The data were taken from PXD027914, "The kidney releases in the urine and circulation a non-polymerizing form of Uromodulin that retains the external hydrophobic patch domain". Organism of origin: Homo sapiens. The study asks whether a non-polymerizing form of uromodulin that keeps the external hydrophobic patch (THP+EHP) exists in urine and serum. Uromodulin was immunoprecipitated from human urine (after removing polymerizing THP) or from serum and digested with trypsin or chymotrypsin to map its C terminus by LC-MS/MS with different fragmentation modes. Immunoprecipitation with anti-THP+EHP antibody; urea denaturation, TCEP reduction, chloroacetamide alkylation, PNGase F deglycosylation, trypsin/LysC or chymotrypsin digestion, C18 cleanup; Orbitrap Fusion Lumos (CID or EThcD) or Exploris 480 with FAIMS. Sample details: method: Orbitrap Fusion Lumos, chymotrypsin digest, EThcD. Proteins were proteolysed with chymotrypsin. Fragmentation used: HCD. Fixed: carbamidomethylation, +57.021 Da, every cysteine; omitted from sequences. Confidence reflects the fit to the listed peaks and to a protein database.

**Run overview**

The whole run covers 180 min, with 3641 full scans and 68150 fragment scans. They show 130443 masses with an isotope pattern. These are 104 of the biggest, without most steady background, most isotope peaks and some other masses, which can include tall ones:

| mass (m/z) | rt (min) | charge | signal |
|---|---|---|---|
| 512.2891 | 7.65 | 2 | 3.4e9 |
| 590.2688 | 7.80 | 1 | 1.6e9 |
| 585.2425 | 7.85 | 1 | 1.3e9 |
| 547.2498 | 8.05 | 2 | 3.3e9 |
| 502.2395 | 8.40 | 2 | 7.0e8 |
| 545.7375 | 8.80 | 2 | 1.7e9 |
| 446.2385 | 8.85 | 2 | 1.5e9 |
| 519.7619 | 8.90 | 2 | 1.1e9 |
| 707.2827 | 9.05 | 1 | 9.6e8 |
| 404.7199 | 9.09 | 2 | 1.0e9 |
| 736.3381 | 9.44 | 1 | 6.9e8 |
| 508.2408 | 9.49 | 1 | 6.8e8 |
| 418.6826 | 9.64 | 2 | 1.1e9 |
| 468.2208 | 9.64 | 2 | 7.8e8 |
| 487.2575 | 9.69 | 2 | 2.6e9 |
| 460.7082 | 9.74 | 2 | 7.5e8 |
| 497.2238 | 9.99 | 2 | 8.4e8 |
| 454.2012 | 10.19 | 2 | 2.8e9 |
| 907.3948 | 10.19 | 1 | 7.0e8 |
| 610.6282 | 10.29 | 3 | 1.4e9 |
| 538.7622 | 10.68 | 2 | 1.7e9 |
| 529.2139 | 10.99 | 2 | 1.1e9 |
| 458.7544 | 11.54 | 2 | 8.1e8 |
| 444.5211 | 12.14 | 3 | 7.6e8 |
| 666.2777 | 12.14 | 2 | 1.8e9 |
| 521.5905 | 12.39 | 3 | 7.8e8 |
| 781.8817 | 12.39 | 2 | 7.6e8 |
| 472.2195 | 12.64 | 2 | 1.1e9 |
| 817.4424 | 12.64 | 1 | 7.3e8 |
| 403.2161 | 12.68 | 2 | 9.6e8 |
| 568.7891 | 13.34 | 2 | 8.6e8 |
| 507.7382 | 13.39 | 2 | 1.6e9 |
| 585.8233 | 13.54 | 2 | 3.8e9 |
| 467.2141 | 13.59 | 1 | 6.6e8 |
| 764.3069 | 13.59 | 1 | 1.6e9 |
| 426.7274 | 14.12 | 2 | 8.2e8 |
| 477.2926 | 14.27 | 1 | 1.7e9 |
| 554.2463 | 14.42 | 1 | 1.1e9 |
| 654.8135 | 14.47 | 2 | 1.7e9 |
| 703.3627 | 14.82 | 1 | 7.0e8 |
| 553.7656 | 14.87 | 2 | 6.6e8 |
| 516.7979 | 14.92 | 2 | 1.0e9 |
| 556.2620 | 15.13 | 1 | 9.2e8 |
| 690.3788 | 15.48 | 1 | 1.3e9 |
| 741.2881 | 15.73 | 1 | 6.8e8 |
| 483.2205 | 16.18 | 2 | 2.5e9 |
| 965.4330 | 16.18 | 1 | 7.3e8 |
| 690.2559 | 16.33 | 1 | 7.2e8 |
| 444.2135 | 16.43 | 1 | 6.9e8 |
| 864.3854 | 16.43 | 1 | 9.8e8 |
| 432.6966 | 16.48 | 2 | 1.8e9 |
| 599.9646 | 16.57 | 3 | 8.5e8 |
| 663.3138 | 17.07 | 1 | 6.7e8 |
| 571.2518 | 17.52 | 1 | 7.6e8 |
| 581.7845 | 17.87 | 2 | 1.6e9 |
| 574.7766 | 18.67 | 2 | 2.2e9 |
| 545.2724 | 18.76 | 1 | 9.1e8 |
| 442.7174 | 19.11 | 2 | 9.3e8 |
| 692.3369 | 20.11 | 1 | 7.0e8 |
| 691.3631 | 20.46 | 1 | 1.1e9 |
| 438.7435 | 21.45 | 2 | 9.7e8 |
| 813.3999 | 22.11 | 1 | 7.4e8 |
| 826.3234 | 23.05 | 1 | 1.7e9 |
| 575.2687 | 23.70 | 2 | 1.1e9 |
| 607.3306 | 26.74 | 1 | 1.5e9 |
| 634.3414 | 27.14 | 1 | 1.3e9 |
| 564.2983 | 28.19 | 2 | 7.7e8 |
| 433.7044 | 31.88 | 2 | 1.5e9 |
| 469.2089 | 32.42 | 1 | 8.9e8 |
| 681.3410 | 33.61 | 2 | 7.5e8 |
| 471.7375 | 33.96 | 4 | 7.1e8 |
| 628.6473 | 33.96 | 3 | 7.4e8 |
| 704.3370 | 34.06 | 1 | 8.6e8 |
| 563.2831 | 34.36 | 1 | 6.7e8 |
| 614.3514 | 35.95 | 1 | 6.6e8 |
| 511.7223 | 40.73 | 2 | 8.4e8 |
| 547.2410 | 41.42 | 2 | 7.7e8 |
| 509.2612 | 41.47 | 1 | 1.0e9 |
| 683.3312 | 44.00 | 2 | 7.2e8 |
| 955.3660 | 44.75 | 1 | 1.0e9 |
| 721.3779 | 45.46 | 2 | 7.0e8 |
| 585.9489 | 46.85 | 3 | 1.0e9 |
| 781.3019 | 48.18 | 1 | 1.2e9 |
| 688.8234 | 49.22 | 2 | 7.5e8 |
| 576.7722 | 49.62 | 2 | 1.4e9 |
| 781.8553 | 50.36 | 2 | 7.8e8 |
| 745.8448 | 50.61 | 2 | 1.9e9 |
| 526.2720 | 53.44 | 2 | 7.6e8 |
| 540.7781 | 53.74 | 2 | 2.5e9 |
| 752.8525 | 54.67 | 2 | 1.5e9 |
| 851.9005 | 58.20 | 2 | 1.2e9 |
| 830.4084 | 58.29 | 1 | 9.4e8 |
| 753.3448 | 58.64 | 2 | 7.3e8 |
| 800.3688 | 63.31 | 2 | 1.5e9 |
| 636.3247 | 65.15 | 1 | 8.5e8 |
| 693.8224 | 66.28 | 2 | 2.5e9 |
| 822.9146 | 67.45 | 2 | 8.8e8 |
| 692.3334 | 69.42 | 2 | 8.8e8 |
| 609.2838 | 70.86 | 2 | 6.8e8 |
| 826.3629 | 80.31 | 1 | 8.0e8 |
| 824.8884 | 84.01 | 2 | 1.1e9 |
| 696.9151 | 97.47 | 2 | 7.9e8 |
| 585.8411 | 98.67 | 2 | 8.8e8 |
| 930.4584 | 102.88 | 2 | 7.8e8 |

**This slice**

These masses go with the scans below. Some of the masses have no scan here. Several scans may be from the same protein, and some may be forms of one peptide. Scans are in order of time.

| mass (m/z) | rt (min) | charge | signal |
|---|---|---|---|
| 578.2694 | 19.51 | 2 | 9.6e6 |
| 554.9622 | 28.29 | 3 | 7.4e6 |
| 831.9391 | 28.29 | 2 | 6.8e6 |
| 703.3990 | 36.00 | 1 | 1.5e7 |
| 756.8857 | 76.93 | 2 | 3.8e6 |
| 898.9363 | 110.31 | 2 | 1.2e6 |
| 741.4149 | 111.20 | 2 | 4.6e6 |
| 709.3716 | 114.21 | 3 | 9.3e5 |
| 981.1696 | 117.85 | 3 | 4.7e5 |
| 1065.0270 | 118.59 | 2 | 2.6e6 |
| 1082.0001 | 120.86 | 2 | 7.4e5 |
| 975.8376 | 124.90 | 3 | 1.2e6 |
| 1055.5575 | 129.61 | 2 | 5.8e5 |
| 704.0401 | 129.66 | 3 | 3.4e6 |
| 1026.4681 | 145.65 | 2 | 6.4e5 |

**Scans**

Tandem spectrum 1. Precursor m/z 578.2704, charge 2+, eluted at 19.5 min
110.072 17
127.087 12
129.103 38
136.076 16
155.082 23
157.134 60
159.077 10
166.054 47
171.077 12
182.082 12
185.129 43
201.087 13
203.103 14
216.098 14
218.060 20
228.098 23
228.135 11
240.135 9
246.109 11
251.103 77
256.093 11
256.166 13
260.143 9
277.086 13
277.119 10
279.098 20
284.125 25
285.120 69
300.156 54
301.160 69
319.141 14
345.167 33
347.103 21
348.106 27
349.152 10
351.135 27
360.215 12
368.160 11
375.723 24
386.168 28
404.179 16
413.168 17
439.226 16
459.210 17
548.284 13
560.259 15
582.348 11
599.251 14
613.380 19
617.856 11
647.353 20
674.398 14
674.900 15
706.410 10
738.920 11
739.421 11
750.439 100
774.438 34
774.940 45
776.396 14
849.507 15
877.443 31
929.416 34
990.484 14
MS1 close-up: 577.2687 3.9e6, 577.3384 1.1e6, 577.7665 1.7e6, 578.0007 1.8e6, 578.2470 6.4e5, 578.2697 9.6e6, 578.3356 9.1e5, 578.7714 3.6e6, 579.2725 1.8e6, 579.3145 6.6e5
Leading candidate: DYTEVKTHY, probability 99%
Ion assignments: H immonium = 110.072, Y immonium = 136.076, y1 = 182.082, a2 = 251.103, b2 = 279.098, y2 = 319.141, y7++ = 439.226, y4 = 548.284, y5 = 647.353, y6 = 776.396, y7 = 877.443

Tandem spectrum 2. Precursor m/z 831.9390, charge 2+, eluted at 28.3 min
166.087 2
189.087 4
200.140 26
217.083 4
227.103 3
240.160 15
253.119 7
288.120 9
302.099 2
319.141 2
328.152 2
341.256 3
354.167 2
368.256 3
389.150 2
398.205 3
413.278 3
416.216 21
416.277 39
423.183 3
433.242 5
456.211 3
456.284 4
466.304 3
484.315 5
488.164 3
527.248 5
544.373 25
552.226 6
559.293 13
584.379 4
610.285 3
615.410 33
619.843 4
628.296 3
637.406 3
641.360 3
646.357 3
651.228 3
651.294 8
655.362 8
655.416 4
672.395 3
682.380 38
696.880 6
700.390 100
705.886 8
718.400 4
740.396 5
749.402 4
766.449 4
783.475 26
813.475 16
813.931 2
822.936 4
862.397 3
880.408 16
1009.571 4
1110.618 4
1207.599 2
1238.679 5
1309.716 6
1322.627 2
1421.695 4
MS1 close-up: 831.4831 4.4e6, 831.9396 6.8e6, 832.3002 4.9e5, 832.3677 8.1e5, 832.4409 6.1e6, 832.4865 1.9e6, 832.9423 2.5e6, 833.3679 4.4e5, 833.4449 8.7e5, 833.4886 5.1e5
Leading candidate: KIVDKAQPETQATSF, probability 99%
Ion assignments: y1 = 166.087, y2 = 253.119, int. PET = 328.152, b3 = 341.256, y3 = 354.167, int. QPET = 456.211, b4 = 456.284, int. PETQA = 527.248, b5 = 584.379, b11++ = 619.843, int. PETQAT = 628.296, b6-H2O = 637.406, b12-H2O++ = 646.357, b12++ = 655.362, b6 = 655.416, b13-H2O++ = 696.880, b13++ = 705.886, b14-H2O++ = 740.396, b14++ = 749.402, b7-NH3 = 766.449, b7 = 783.475, prec-H2O++ = 822.936, y8-H2O = 862.397, y8 = 880.408, b9 = 1009.571, b10 = 1110.618, y11 = 1207.599, b11 = 1238.679, b12 = 1309.716, y12 = 1322.627, y13 = 1421.695

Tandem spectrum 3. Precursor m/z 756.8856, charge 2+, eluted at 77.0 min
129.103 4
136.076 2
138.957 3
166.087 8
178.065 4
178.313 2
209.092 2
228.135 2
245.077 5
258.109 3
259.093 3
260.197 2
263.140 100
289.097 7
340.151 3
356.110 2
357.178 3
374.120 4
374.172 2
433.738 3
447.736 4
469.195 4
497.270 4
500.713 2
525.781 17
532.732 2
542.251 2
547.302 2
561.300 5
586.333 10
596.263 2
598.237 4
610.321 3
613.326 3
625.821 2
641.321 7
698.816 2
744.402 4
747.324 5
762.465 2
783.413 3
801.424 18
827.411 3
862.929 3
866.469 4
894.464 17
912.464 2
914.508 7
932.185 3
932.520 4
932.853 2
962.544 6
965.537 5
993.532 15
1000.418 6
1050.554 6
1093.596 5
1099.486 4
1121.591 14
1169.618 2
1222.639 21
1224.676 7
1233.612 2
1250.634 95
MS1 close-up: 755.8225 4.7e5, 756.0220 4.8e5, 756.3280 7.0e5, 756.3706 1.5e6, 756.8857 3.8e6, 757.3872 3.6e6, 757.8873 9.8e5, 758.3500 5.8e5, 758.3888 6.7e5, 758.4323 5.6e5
Leading candidate: CQPRVPGVVGAEPF, probability 99%
Ion assignments: y1 = 166.087, int. VGA = 228.135, int. GAE = 258.109, y2 = 263.140, b2 = 289.097, int. VGAE = 357.178, y3-H2O = 374.172, b8++ = 447.736, b9++ = 497.270, b10++ = 525.781, b4 = 542.251, b11++ = 561.300, a5 = 613.326, b12++ = 625.821, b5 = 641.321, a8 = 866.469, b8 = 894.464, a9 = 965.537, b9 = 993.532, b10 = 1050.554, a11 = 1093.596, b11 = 1121.591, a12 = 1222.639, y12 = 1224.676, b12-NH3 = 1233.612, b12 = 1250.634

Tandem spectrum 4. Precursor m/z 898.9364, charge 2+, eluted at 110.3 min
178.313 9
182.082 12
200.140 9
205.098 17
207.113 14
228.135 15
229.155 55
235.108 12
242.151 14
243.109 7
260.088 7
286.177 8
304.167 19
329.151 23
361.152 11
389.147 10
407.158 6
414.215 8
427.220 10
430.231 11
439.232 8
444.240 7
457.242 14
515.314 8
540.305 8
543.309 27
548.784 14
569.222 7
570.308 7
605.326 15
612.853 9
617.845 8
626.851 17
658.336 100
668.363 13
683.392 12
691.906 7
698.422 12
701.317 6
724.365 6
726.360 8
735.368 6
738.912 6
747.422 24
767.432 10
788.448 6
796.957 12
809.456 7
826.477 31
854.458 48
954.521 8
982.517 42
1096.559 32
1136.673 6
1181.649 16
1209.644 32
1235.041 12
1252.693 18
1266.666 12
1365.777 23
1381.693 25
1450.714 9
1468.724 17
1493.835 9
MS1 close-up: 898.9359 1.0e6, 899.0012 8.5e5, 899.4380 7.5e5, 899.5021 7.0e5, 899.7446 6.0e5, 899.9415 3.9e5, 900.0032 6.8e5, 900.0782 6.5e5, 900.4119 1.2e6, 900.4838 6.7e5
Leading candidate: GRVMVDPVQNLGDSFY, probability 99%
Ion assignments: y1 = 182.082, int. VQ-CO = 200.140, int. SF-CO = 207.113, int. VQ = 228.135, int. SF = 235.108, int. QN = 243.109, int. GDS = 260.088, y2 = 329.151, int. GDSF = 407.158, int. PVQN = 439.232, b4 = 444.240, a5 = 515.314, b5 = 543.309, b10++ = 548.784, b11++ = 605.326, b6 = 658.336, y6 = 701.317, b14-NH3++ = 726.360, b8 = 854.458, a9 = 954.521, b9 = 982.517, b10 = 1096.559, a11 = 1181.649, b11 = 1209.644, b12 = 1266.666, b13 = 1381.693, b14-H2O = 1450.714, b14 = 1468.724
Probable second peptide in the scan: DNKVKIQPDTIIQVW (2+, m/z 899.00): y1 = 205.098, y2 = 304.167, b4 = 457.242, b6 = 698.422, b7 = 826.477, b11 = 1252.693, b12 = 1365.777, b13 = 1493.835

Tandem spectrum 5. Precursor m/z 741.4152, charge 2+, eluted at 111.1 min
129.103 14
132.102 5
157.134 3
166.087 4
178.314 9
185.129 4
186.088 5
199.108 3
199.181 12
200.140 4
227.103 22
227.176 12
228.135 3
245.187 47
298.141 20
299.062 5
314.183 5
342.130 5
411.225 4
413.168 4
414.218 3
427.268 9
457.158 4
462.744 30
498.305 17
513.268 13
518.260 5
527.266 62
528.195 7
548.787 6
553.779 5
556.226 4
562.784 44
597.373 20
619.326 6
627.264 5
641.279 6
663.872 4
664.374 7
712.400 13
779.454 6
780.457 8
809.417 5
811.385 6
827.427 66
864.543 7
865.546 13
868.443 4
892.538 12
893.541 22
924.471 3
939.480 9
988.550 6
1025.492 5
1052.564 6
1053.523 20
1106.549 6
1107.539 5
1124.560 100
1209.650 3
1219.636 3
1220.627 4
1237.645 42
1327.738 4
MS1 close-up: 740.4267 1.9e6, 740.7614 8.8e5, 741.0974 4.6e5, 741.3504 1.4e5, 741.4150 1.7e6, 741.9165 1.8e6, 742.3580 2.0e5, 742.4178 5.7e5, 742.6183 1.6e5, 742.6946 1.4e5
Leading candidate: NAKLAVDDPEAILL, probability 99%
Ion assignments: y1 = 132.102, int. LA-CO = 157.134, int. LA = 185.129, b2 = 186.088, int. PE-CO = 199.108, int. AK = 200.140, int. PE = 227.103, y2-H2O = 227.176, y2 = 245.187, int. PEA = 298.141, b3 = 314.183, int. DPE = 342.130, int. PEAI = 411.225, int. DPEA = 413.168, b8++ = 414.218, b4 = 427.268, int. DDPE = 457.158, b9++ = 462.744, b5 = 498.305, b10-H2O++ = 518.260, b10++ = 527.266, b11-H2O++ = 553.779, b11++ = 562.784, b6 = 597.373, b12++ = 619.326, b7 = 712.400, b8-H2O = 809.417, b8 = 827.427, b10 = 1053.523, b11-H2O = 1106.549, b11-NH3 = 1107.539, b11 = 1124.560, a12 = 1209.650, b12-H2O = 1219.636, b12-NH3 = 1220.627, b12 = 1237.645

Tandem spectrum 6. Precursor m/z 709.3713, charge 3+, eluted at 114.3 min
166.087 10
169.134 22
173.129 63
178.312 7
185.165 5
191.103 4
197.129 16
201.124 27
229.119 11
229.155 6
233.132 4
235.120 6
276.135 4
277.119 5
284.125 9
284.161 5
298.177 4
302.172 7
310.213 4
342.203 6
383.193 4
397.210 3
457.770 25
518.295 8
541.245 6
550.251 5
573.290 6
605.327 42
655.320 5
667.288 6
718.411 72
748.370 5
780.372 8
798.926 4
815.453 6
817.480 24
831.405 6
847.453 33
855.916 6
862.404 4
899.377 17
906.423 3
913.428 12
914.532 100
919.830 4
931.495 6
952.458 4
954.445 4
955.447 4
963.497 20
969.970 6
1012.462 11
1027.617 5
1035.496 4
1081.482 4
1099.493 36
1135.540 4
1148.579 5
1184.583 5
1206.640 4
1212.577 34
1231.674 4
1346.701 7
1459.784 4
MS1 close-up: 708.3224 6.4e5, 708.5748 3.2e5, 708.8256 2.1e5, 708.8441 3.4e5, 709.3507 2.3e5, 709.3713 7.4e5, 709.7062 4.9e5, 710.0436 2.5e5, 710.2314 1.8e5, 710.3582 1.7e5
Leading candidate: TVTMPHIDGM(+15.99)LPVISTREL, probability 99%
Ion assignments: int. PV-CO = 169.134, a2 = 173.129, int. PV = 197.129, b2 = 201.124, int. ID = 229.119, int. PH = 235.120, b3-H2O = 284.161, b3 = 302.172, int. LPV = 310.213, y8++ = 457.770, y4 = 518.295, b10-H2O++ = 541.245, b10++ = 550.251, y5 = 605.327, b12++ = 655.320, int. PHIDGM(+15.99) = 667.288, y6 = 718.411, y14++ = 798.926, y15-CH4SO++ = 815.453, y7 = 817.480, y15++ = 847.453, y8 = 914.532, y17-CH4SO++ = 931.495, b9 = 952.458, y17++ = 963.497, y9 = 1027.617, b10-CH4SO = 1035.496, b10-H2O = 1081.482, b10 = 1099.493, b11-CH4SO = 1148.579, a11 = 1184.583, b11 = 1212.577, y11 = 1231.674, y12 = 1346.701, y13 = 1459.784

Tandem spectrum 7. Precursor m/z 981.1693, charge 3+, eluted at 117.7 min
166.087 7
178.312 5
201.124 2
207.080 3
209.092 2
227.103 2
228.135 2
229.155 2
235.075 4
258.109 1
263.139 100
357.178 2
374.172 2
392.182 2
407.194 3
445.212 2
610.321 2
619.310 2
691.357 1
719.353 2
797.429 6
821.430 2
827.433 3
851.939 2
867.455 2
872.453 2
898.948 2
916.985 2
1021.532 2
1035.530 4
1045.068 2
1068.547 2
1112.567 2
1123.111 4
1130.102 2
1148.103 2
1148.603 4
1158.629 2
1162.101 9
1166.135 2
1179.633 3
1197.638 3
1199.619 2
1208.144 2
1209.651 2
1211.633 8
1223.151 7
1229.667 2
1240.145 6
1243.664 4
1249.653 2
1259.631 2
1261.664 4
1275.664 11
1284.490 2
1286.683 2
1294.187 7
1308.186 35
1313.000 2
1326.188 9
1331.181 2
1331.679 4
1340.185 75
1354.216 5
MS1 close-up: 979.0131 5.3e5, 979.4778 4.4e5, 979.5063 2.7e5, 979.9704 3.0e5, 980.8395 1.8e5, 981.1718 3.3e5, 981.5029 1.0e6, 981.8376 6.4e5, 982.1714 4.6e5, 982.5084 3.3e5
Compared with scan 3, this peptide measures about 1428.73 Da heavier. The peaks in common include that scan's y1 and y2. Shifted by that mass, divided by the ion's charge: scan 3's b8++ to 1162.101 (b21++ here), b9++ to 1211.633 (b22++ here), b10++ to 1240.145 (b23++ here), b11++ to 1275.664 (b24++ here), b12++ to 1340.185 (b25++ here).
Leading candidate: M(+15.99)SPIVTISREEGLCQPRVPGVVGAEPF, probability 90%
Ion assignments: y1 = 166.087, int. VT = 201.124, a2 = 207.080, int. EP-H2O = 209.092, int. EP = 227.103, int. VGA = 228.135, b2 = 235.075, int. GAE = 258.109, y2 = 263.139, int. VGAE = 357.178, y3-H2O = 374.172, y3 = 392.182, b4 = 445.212, y6 = 619.310, b8-H2O = 827.433, y9 = 872.453, b18++ = 1035.530, b20++ = 1112.567, b21++ = 1162.101, y22++ = 1199.619, b22++ = 1211.633, b23++ = 1240.145, b11 = 1259.631, b24++ = 1275.664, b25-H2O++ = 1331.181, b25-NH3++ = 1331.679, b25++ = 1340.185, y25++ = 1354.216

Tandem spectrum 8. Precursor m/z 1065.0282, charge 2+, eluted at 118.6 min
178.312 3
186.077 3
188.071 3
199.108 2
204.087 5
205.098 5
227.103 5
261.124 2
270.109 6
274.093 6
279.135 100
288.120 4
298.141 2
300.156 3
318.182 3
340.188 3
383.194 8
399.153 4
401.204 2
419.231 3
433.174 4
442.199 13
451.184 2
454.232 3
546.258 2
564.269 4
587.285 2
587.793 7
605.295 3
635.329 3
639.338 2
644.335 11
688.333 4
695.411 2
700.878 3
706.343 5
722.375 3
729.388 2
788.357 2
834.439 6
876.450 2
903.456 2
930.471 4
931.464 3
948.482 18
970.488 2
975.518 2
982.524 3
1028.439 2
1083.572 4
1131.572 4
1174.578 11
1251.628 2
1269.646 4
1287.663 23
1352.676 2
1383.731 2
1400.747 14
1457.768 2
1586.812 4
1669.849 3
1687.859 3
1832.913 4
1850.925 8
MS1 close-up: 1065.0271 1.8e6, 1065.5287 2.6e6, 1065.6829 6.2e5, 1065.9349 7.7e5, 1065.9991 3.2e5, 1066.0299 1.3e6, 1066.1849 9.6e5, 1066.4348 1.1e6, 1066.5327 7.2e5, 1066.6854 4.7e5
Leading candidate: GFLTDATKNPEIIGETYPY, probability 99%
Ion assignments: int. PE-CO = 199.108, b2 = 205.098, int. PE = 227.103, y2-H2O = 261.124, int. TDA-H2O = 270.109, y2 = 279.135, int. TDA = 288.120, int. IGE = 300.156, b3 = 318.182, int. PEI = 340.188, int. LTDA = 401.204, b4 = 419.231, y3 = 442.199, int. GETY = 451.184, int. NPEI = 454.232, b6-H2O = 587.285, b11++ = 587.793, b6 = 605.295, b12-H2O++ = 635.329, int. PEIIGE = 639.338, b12++ = 644.335, b7-H2O = 688.333, b13++ = 700.878, b7 = 706.343, b14++ = 729.388, b8 = 834.439, b9-H2O = 930.471, b9-NH3 = 931.464, b9 = 948.482, b11 = 1174.578, b12-H2O = 1269.646, b12 = 1287.663, b13-NH3 = 1383.731, b13 = 1400.747, b14 = 1457.768, b15 = 1586.812, b16-H2O = 1669.849, b16 = 1687.859, b17-H2O = 1832.913, b17 = 1850.925

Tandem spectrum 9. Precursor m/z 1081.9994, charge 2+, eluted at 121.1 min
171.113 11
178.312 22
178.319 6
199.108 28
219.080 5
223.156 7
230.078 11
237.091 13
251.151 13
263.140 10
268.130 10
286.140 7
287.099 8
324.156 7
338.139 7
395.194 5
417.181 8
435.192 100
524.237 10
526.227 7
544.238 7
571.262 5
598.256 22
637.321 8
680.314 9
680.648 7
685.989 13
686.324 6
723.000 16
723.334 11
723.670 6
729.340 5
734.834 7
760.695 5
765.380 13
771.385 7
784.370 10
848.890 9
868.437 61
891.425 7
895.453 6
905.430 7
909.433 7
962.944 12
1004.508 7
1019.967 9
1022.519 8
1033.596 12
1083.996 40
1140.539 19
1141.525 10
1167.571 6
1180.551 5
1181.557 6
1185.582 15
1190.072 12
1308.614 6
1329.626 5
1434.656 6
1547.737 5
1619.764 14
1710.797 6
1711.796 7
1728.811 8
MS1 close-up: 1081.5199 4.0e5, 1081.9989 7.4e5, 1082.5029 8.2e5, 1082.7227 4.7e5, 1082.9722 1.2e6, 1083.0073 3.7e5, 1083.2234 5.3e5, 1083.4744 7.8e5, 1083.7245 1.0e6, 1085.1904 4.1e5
Leading candidate: NDGIGSPPEAELQGSLYPTSM, probability 90%
Ion assignments: y2-H2O = 219.080, b2 = 230.078, y2 = 237.091, int. DGI = 286.140, b3 = 287.099, int. PPE = 324.156, y3 = 338.139, int. PPEA = 395.194, y4-H2O = 417.181, y4 = 435.192, int. PPEAE = 524.237, b6-H2O = 526.227, b6 = 544.238, y5 = 598.256, int. PPEAEL = 637.321, b12 = 1180.551, b12 iso1 = 1181.557, b13 = 1308.614, b15-H2O = 1434.656, b16-H2O = 1547.737, y15 = 1619.764, b17-H2O = 1710.797, b17-NH3 = 1711.796, b17 = 1728.811

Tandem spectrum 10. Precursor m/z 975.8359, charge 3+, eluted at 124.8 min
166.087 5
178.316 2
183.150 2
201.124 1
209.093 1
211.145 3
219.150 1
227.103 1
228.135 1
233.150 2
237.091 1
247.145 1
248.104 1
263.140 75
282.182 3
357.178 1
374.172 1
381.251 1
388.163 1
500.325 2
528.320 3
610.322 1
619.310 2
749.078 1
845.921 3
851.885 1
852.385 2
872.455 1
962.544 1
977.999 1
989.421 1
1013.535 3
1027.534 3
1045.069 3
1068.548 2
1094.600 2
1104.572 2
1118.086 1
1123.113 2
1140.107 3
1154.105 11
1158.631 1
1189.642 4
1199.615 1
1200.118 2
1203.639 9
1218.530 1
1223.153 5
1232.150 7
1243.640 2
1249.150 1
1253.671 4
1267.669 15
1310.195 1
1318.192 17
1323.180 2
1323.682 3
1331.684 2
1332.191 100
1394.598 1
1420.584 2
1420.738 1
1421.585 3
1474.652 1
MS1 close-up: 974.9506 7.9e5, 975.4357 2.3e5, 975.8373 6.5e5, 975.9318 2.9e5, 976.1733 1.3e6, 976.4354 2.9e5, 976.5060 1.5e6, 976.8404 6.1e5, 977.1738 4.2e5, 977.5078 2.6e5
Against scan 7, the neutral mass is about 16.00 Da lighter. Recurring here: scan 7's y1, y2, y6, y9 and y22++. Shifted by that mass, divided by the ion's charge: scan 7's b11 to 1243.640, b18++ to 1027.534, b20++ to 1104.572, b21++ to 1154.105, b22++ to 1203.639.
Leading candidate: MSPIVTISREEGLCQPRVPGVVGAEPF, probability 90%
Ion assignments: y1 = 166.087, int. PI-CO = 183.150, int. VT = 201.124, int. EP-H2O = 209.093, int. PI = 211.145, int. EP = 227.103, int. VGA = 228.135, y2 = 263.140, int. VGAE = 357.178, y3-H2O = 374.172, y6 = 619.310, y9 = 872.455, b17++ = 977.999, b18++ = 1027.534, b20++ = 1104.572, b21++ = 1154.105, y22++ = 1199.615, y22++ iso1 = 1200.118, b22++ = 1203.639, b23-H2O++ = 1223.153, b23++ = 1232.150, b11 = 1243.640, y23++ = 1249.150, b24++ = 1267.669, b25-H2O++ = 1323.180, b25-NH3++ = 1323.682, b25++ = 1332.191

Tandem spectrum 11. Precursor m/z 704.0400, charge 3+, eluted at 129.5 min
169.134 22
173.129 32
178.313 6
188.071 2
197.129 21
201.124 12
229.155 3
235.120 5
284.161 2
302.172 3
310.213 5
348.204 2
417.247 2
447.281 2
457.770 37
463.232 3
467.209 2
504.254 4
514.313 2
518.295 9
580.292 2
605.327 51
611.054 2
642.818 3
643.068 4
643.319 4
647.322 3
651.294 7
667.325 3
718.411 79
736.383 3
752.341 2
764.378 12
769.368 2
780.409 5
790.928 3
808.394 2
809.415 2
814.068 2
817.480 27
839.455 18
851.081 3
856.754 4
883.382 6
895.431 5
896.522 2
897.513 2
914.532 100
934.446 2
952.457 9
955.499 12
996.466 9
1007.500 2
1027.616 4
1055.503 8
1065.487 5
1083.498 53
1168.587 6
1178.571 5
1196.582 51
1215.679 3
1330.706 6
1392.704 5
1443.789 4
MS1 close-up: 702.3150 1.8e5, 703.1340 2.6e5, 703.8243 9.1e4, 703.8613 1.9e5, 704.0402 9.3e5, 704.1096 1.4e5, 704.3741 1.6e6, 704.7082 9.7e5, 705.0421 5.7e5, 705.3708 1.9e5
Relative to scan 6, this peptide measures about 15.99 Da lighter. Shared peaks include that scan's b9, y4, y5, y6, y7, y8, y8++ and y9. Shifted by that mass, divided by the ion's charge: that scan's b10 to 1083.498, b11 to 1196.582, b12++ to 647.322, y11 to 1215.679, y12 to 1330.706.
Leading candidate: TVTMPHIDGMLPVISTREL, probability 99%
Ion assignments: int. PV-CO = 169.134, a2 = 173.129, int. PV = 197.129, b2 = 201.124, int. PH = 235.120, b3-H2O = 284.161, b3 = 302.172, int. LPV = 310.213, int. PHI = 348.204, y3 = 417.247, y8++ = 457.770, int. PHID = 463.232, int. TMPH = 467.209, y9++ = 514.313, y4 = 518.295, y5 = 605.327, b12++ = 647.322, int. PHIDGM = 651.294, b6 = 667.325, y6 = 718.411, b7 = 780.409, y14++ = 790.928, y7 = 817.480, y15++ = 839.455, b8 = 895.431, y8-H2O = 896.522, y8-NH3 = 897.513, y8 = 914.532, b9-H2O = 934.446, b9 = 952.457, y17++ = 955.499, y9 = 1027.616, a10 = 1055.503, b10-H2O = 1065.487, b10 = 1083.498, a11 = 1168.587, b11-H2O = 1178.571, b11 = 1196.582, y11 = 1215.679, y12 = 1330.706, b13 = 1392.704, y13 = 1443.789

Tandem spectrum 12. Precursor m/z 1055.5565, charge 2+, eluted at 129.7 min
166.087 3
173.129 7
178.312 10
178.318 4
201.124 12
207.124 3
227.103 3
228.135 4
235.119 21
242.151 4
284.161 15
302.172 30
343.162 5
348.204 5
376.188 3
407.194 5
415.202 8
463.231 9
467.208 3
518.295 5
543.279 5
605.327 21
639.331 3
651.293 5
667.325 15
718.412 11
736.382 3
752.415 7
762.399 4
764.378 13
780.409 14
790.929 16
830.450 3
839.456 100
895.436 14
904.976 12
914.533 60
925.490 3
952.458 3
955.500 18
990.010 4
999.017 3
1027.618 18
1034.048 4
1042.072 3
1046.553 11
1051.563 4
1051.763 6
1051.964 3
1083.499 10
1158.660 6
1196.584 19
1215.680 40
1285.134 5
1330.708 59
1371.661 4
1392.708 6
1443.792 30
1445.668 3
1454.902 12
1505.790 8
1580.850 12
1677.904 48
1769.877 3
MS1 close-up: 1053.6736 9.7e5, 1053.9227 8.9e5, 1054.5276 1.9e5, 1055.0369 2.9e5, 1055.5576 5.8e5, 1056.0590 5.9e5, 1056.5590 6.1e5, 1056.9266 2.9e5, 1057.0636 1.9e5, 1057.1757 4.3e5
The same neutral mass as scan 11, in a different charge state and at about the same time. Recurring here: that scan's y8, y9, y11, y12, y13, y14++, y15++ and y17++.
Leading candidate: TVTMPHIDGMLPVISTREL, probability 99%
Ion assignments: a2 = 173.129, b2 = 201.124, int. PH-CO = 207.124, int. PH = 235.119, b3-H2O = 284.161, b3 = 302.172, int. PHI = 348.204, b4-H2O = 415.202, int. PHID = 463.231, int. TMPH = 467.208, y4 = 518.295, y5 = 605.327, a6 = 639.331, int. PHIDGM = 651.293, b6 = 667.325, y6 = 718.412, a7 = 752.415, b7-H2O = 762.399, b7 = 780.409, y14++ = 790.929, y15-H2O++ = 830.450, y15++ = 839.456, b8 = 895.436, y16++ = 904.976, y8 = 914.533, b17++ = 925.490, b9 = 952.458, y17++ = 955.500, b18++ = 990.010, y9 = 1027.618, prec-H2O++ = 1046.553, b10 = 1083.499, y10 = 1158.660, b11 = 1196.584, y11 = 1215.680, y12 = 1330.708, b13 = 1392.708, y13 = 1443.792, b14 = 1505.790, y14 = 1580.850, y15 = 1677.904

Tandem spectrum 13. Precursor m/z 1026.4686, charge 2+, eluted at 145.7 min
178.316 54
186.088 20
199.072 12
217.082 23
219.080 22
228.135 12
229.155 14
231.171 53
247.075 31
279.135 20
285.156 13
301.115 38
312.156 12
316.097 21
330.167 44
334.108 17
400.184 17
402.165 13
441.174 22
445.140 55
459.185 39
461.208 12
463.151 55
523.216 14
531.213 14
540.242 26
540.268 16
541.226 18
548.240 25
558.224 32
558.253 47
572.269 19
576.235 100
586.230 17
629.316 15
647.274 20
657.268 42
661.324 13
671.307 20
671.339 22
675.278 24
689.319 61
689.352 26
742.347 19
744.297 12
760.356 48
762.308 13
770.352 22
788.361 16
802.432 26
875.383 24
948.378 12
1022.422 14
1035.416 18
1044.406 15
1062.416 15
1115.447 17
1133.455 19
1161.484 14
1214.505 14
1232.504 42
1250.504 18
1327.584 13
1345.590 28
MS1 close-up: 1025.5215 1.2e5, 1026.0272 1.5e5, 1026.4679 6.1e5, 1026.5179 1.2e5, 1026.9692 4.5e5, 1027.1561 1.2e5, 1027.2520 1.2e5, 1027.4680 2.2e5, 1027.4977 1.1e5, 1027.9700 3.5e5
Leading candidate: DMSELLADCGGTIGTDGQVL, probability 99%
Ion assignments: int. GQ = 186.088, int. SE-H2O = 199.072, int. SE = 217.082, a2 = 219.080, int. QV = 228.135, y2 = 231.171, b2 = 247.075, int. GQV = 285.156, int. DGQ = 301.115, int. SEL-H2O = 312.156, b3-H2O = 316.097, int. SEL = 330.167, b3 = 334.108, int. DGQV = 400.184, int. TDGQ = 402.165, b4-H2O = 445.140, int. MSEL = 461.208, b4 = 463.151, a5 = 548.240, b5-H2O = 558.224, b5 = 576.235, a6 = 661.324, b6-H2O = 671.307, y7-H2O = 671.339, b6 = 689.319, y7 = 689.352, b7-H2O = 742.347, b7 = 760.356, y8 = 802.432, b8 = 875.383, b9 = 1035.416, b12-H2O = 1232.504, b12 = 1250.504, b13-H2O = 1345.590

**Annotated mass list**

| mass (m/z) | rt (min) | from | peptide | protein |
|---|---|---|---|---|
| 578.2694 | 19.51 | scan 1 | DYTEVKTHY | FREM2 |
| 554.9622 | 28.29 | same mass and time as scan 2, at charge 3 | KIVDKAQPETQATSF | FREM2 |
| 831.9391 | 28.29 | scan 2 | KIVDKAQPETQATSF | FREM2 |
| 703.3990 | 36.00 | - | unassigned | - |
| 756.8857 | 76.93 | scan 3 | CQPRVPGVVGAEPF | FREM2 |
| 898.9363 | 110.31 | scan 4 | GRVMVDPVQNLGDSFY | FREM2 |
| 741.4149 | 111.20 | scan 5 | NAKLAVDDPEAILL | FREM2 |
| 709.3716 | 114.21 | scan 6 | TVTMPHIDGM(+15.99)LPVISTREL | FREM2 |
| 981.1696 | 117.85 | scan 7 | M(+15.99)SPIVTISREEGLCQPRVPGVVGAEPF | FREM2 |
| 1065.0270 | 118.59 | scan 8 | GFLTDATKNPEIIGETYPY | FREM2 |
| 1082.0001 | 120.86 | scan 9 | NDGIGSPPEAELQGSLYPTSM | FREM2 |
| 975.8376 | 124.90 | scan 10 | MSPIVTISREEGLCQPRVPGVVGAEPF | FREM2 |
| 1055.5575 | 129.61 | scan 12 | TVTMPHIDGMLPVISTREL | FREM2 |
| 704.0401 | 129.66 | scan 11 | TVTMPHIDGMLPVISTREL | FREM2 |
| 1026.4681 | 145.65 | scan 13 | DMSELLADCGGTIGTDGQVL | FREM2 |

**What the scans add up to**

- Scans 1, 2, 3, 4, 5, 6, 7, 8, 9, 10, 11, 12 and 13: 10 peptides of FRAS1-related extracellular matrix protein 2 (FREM2, Q5SZK8). These scans cover residues 2496-2522, 2543-2561, 2585-2612, 2644-2663, 2713-2733, 2896-2911, 2951-2965 and 2971-2984 of its 3169 residues.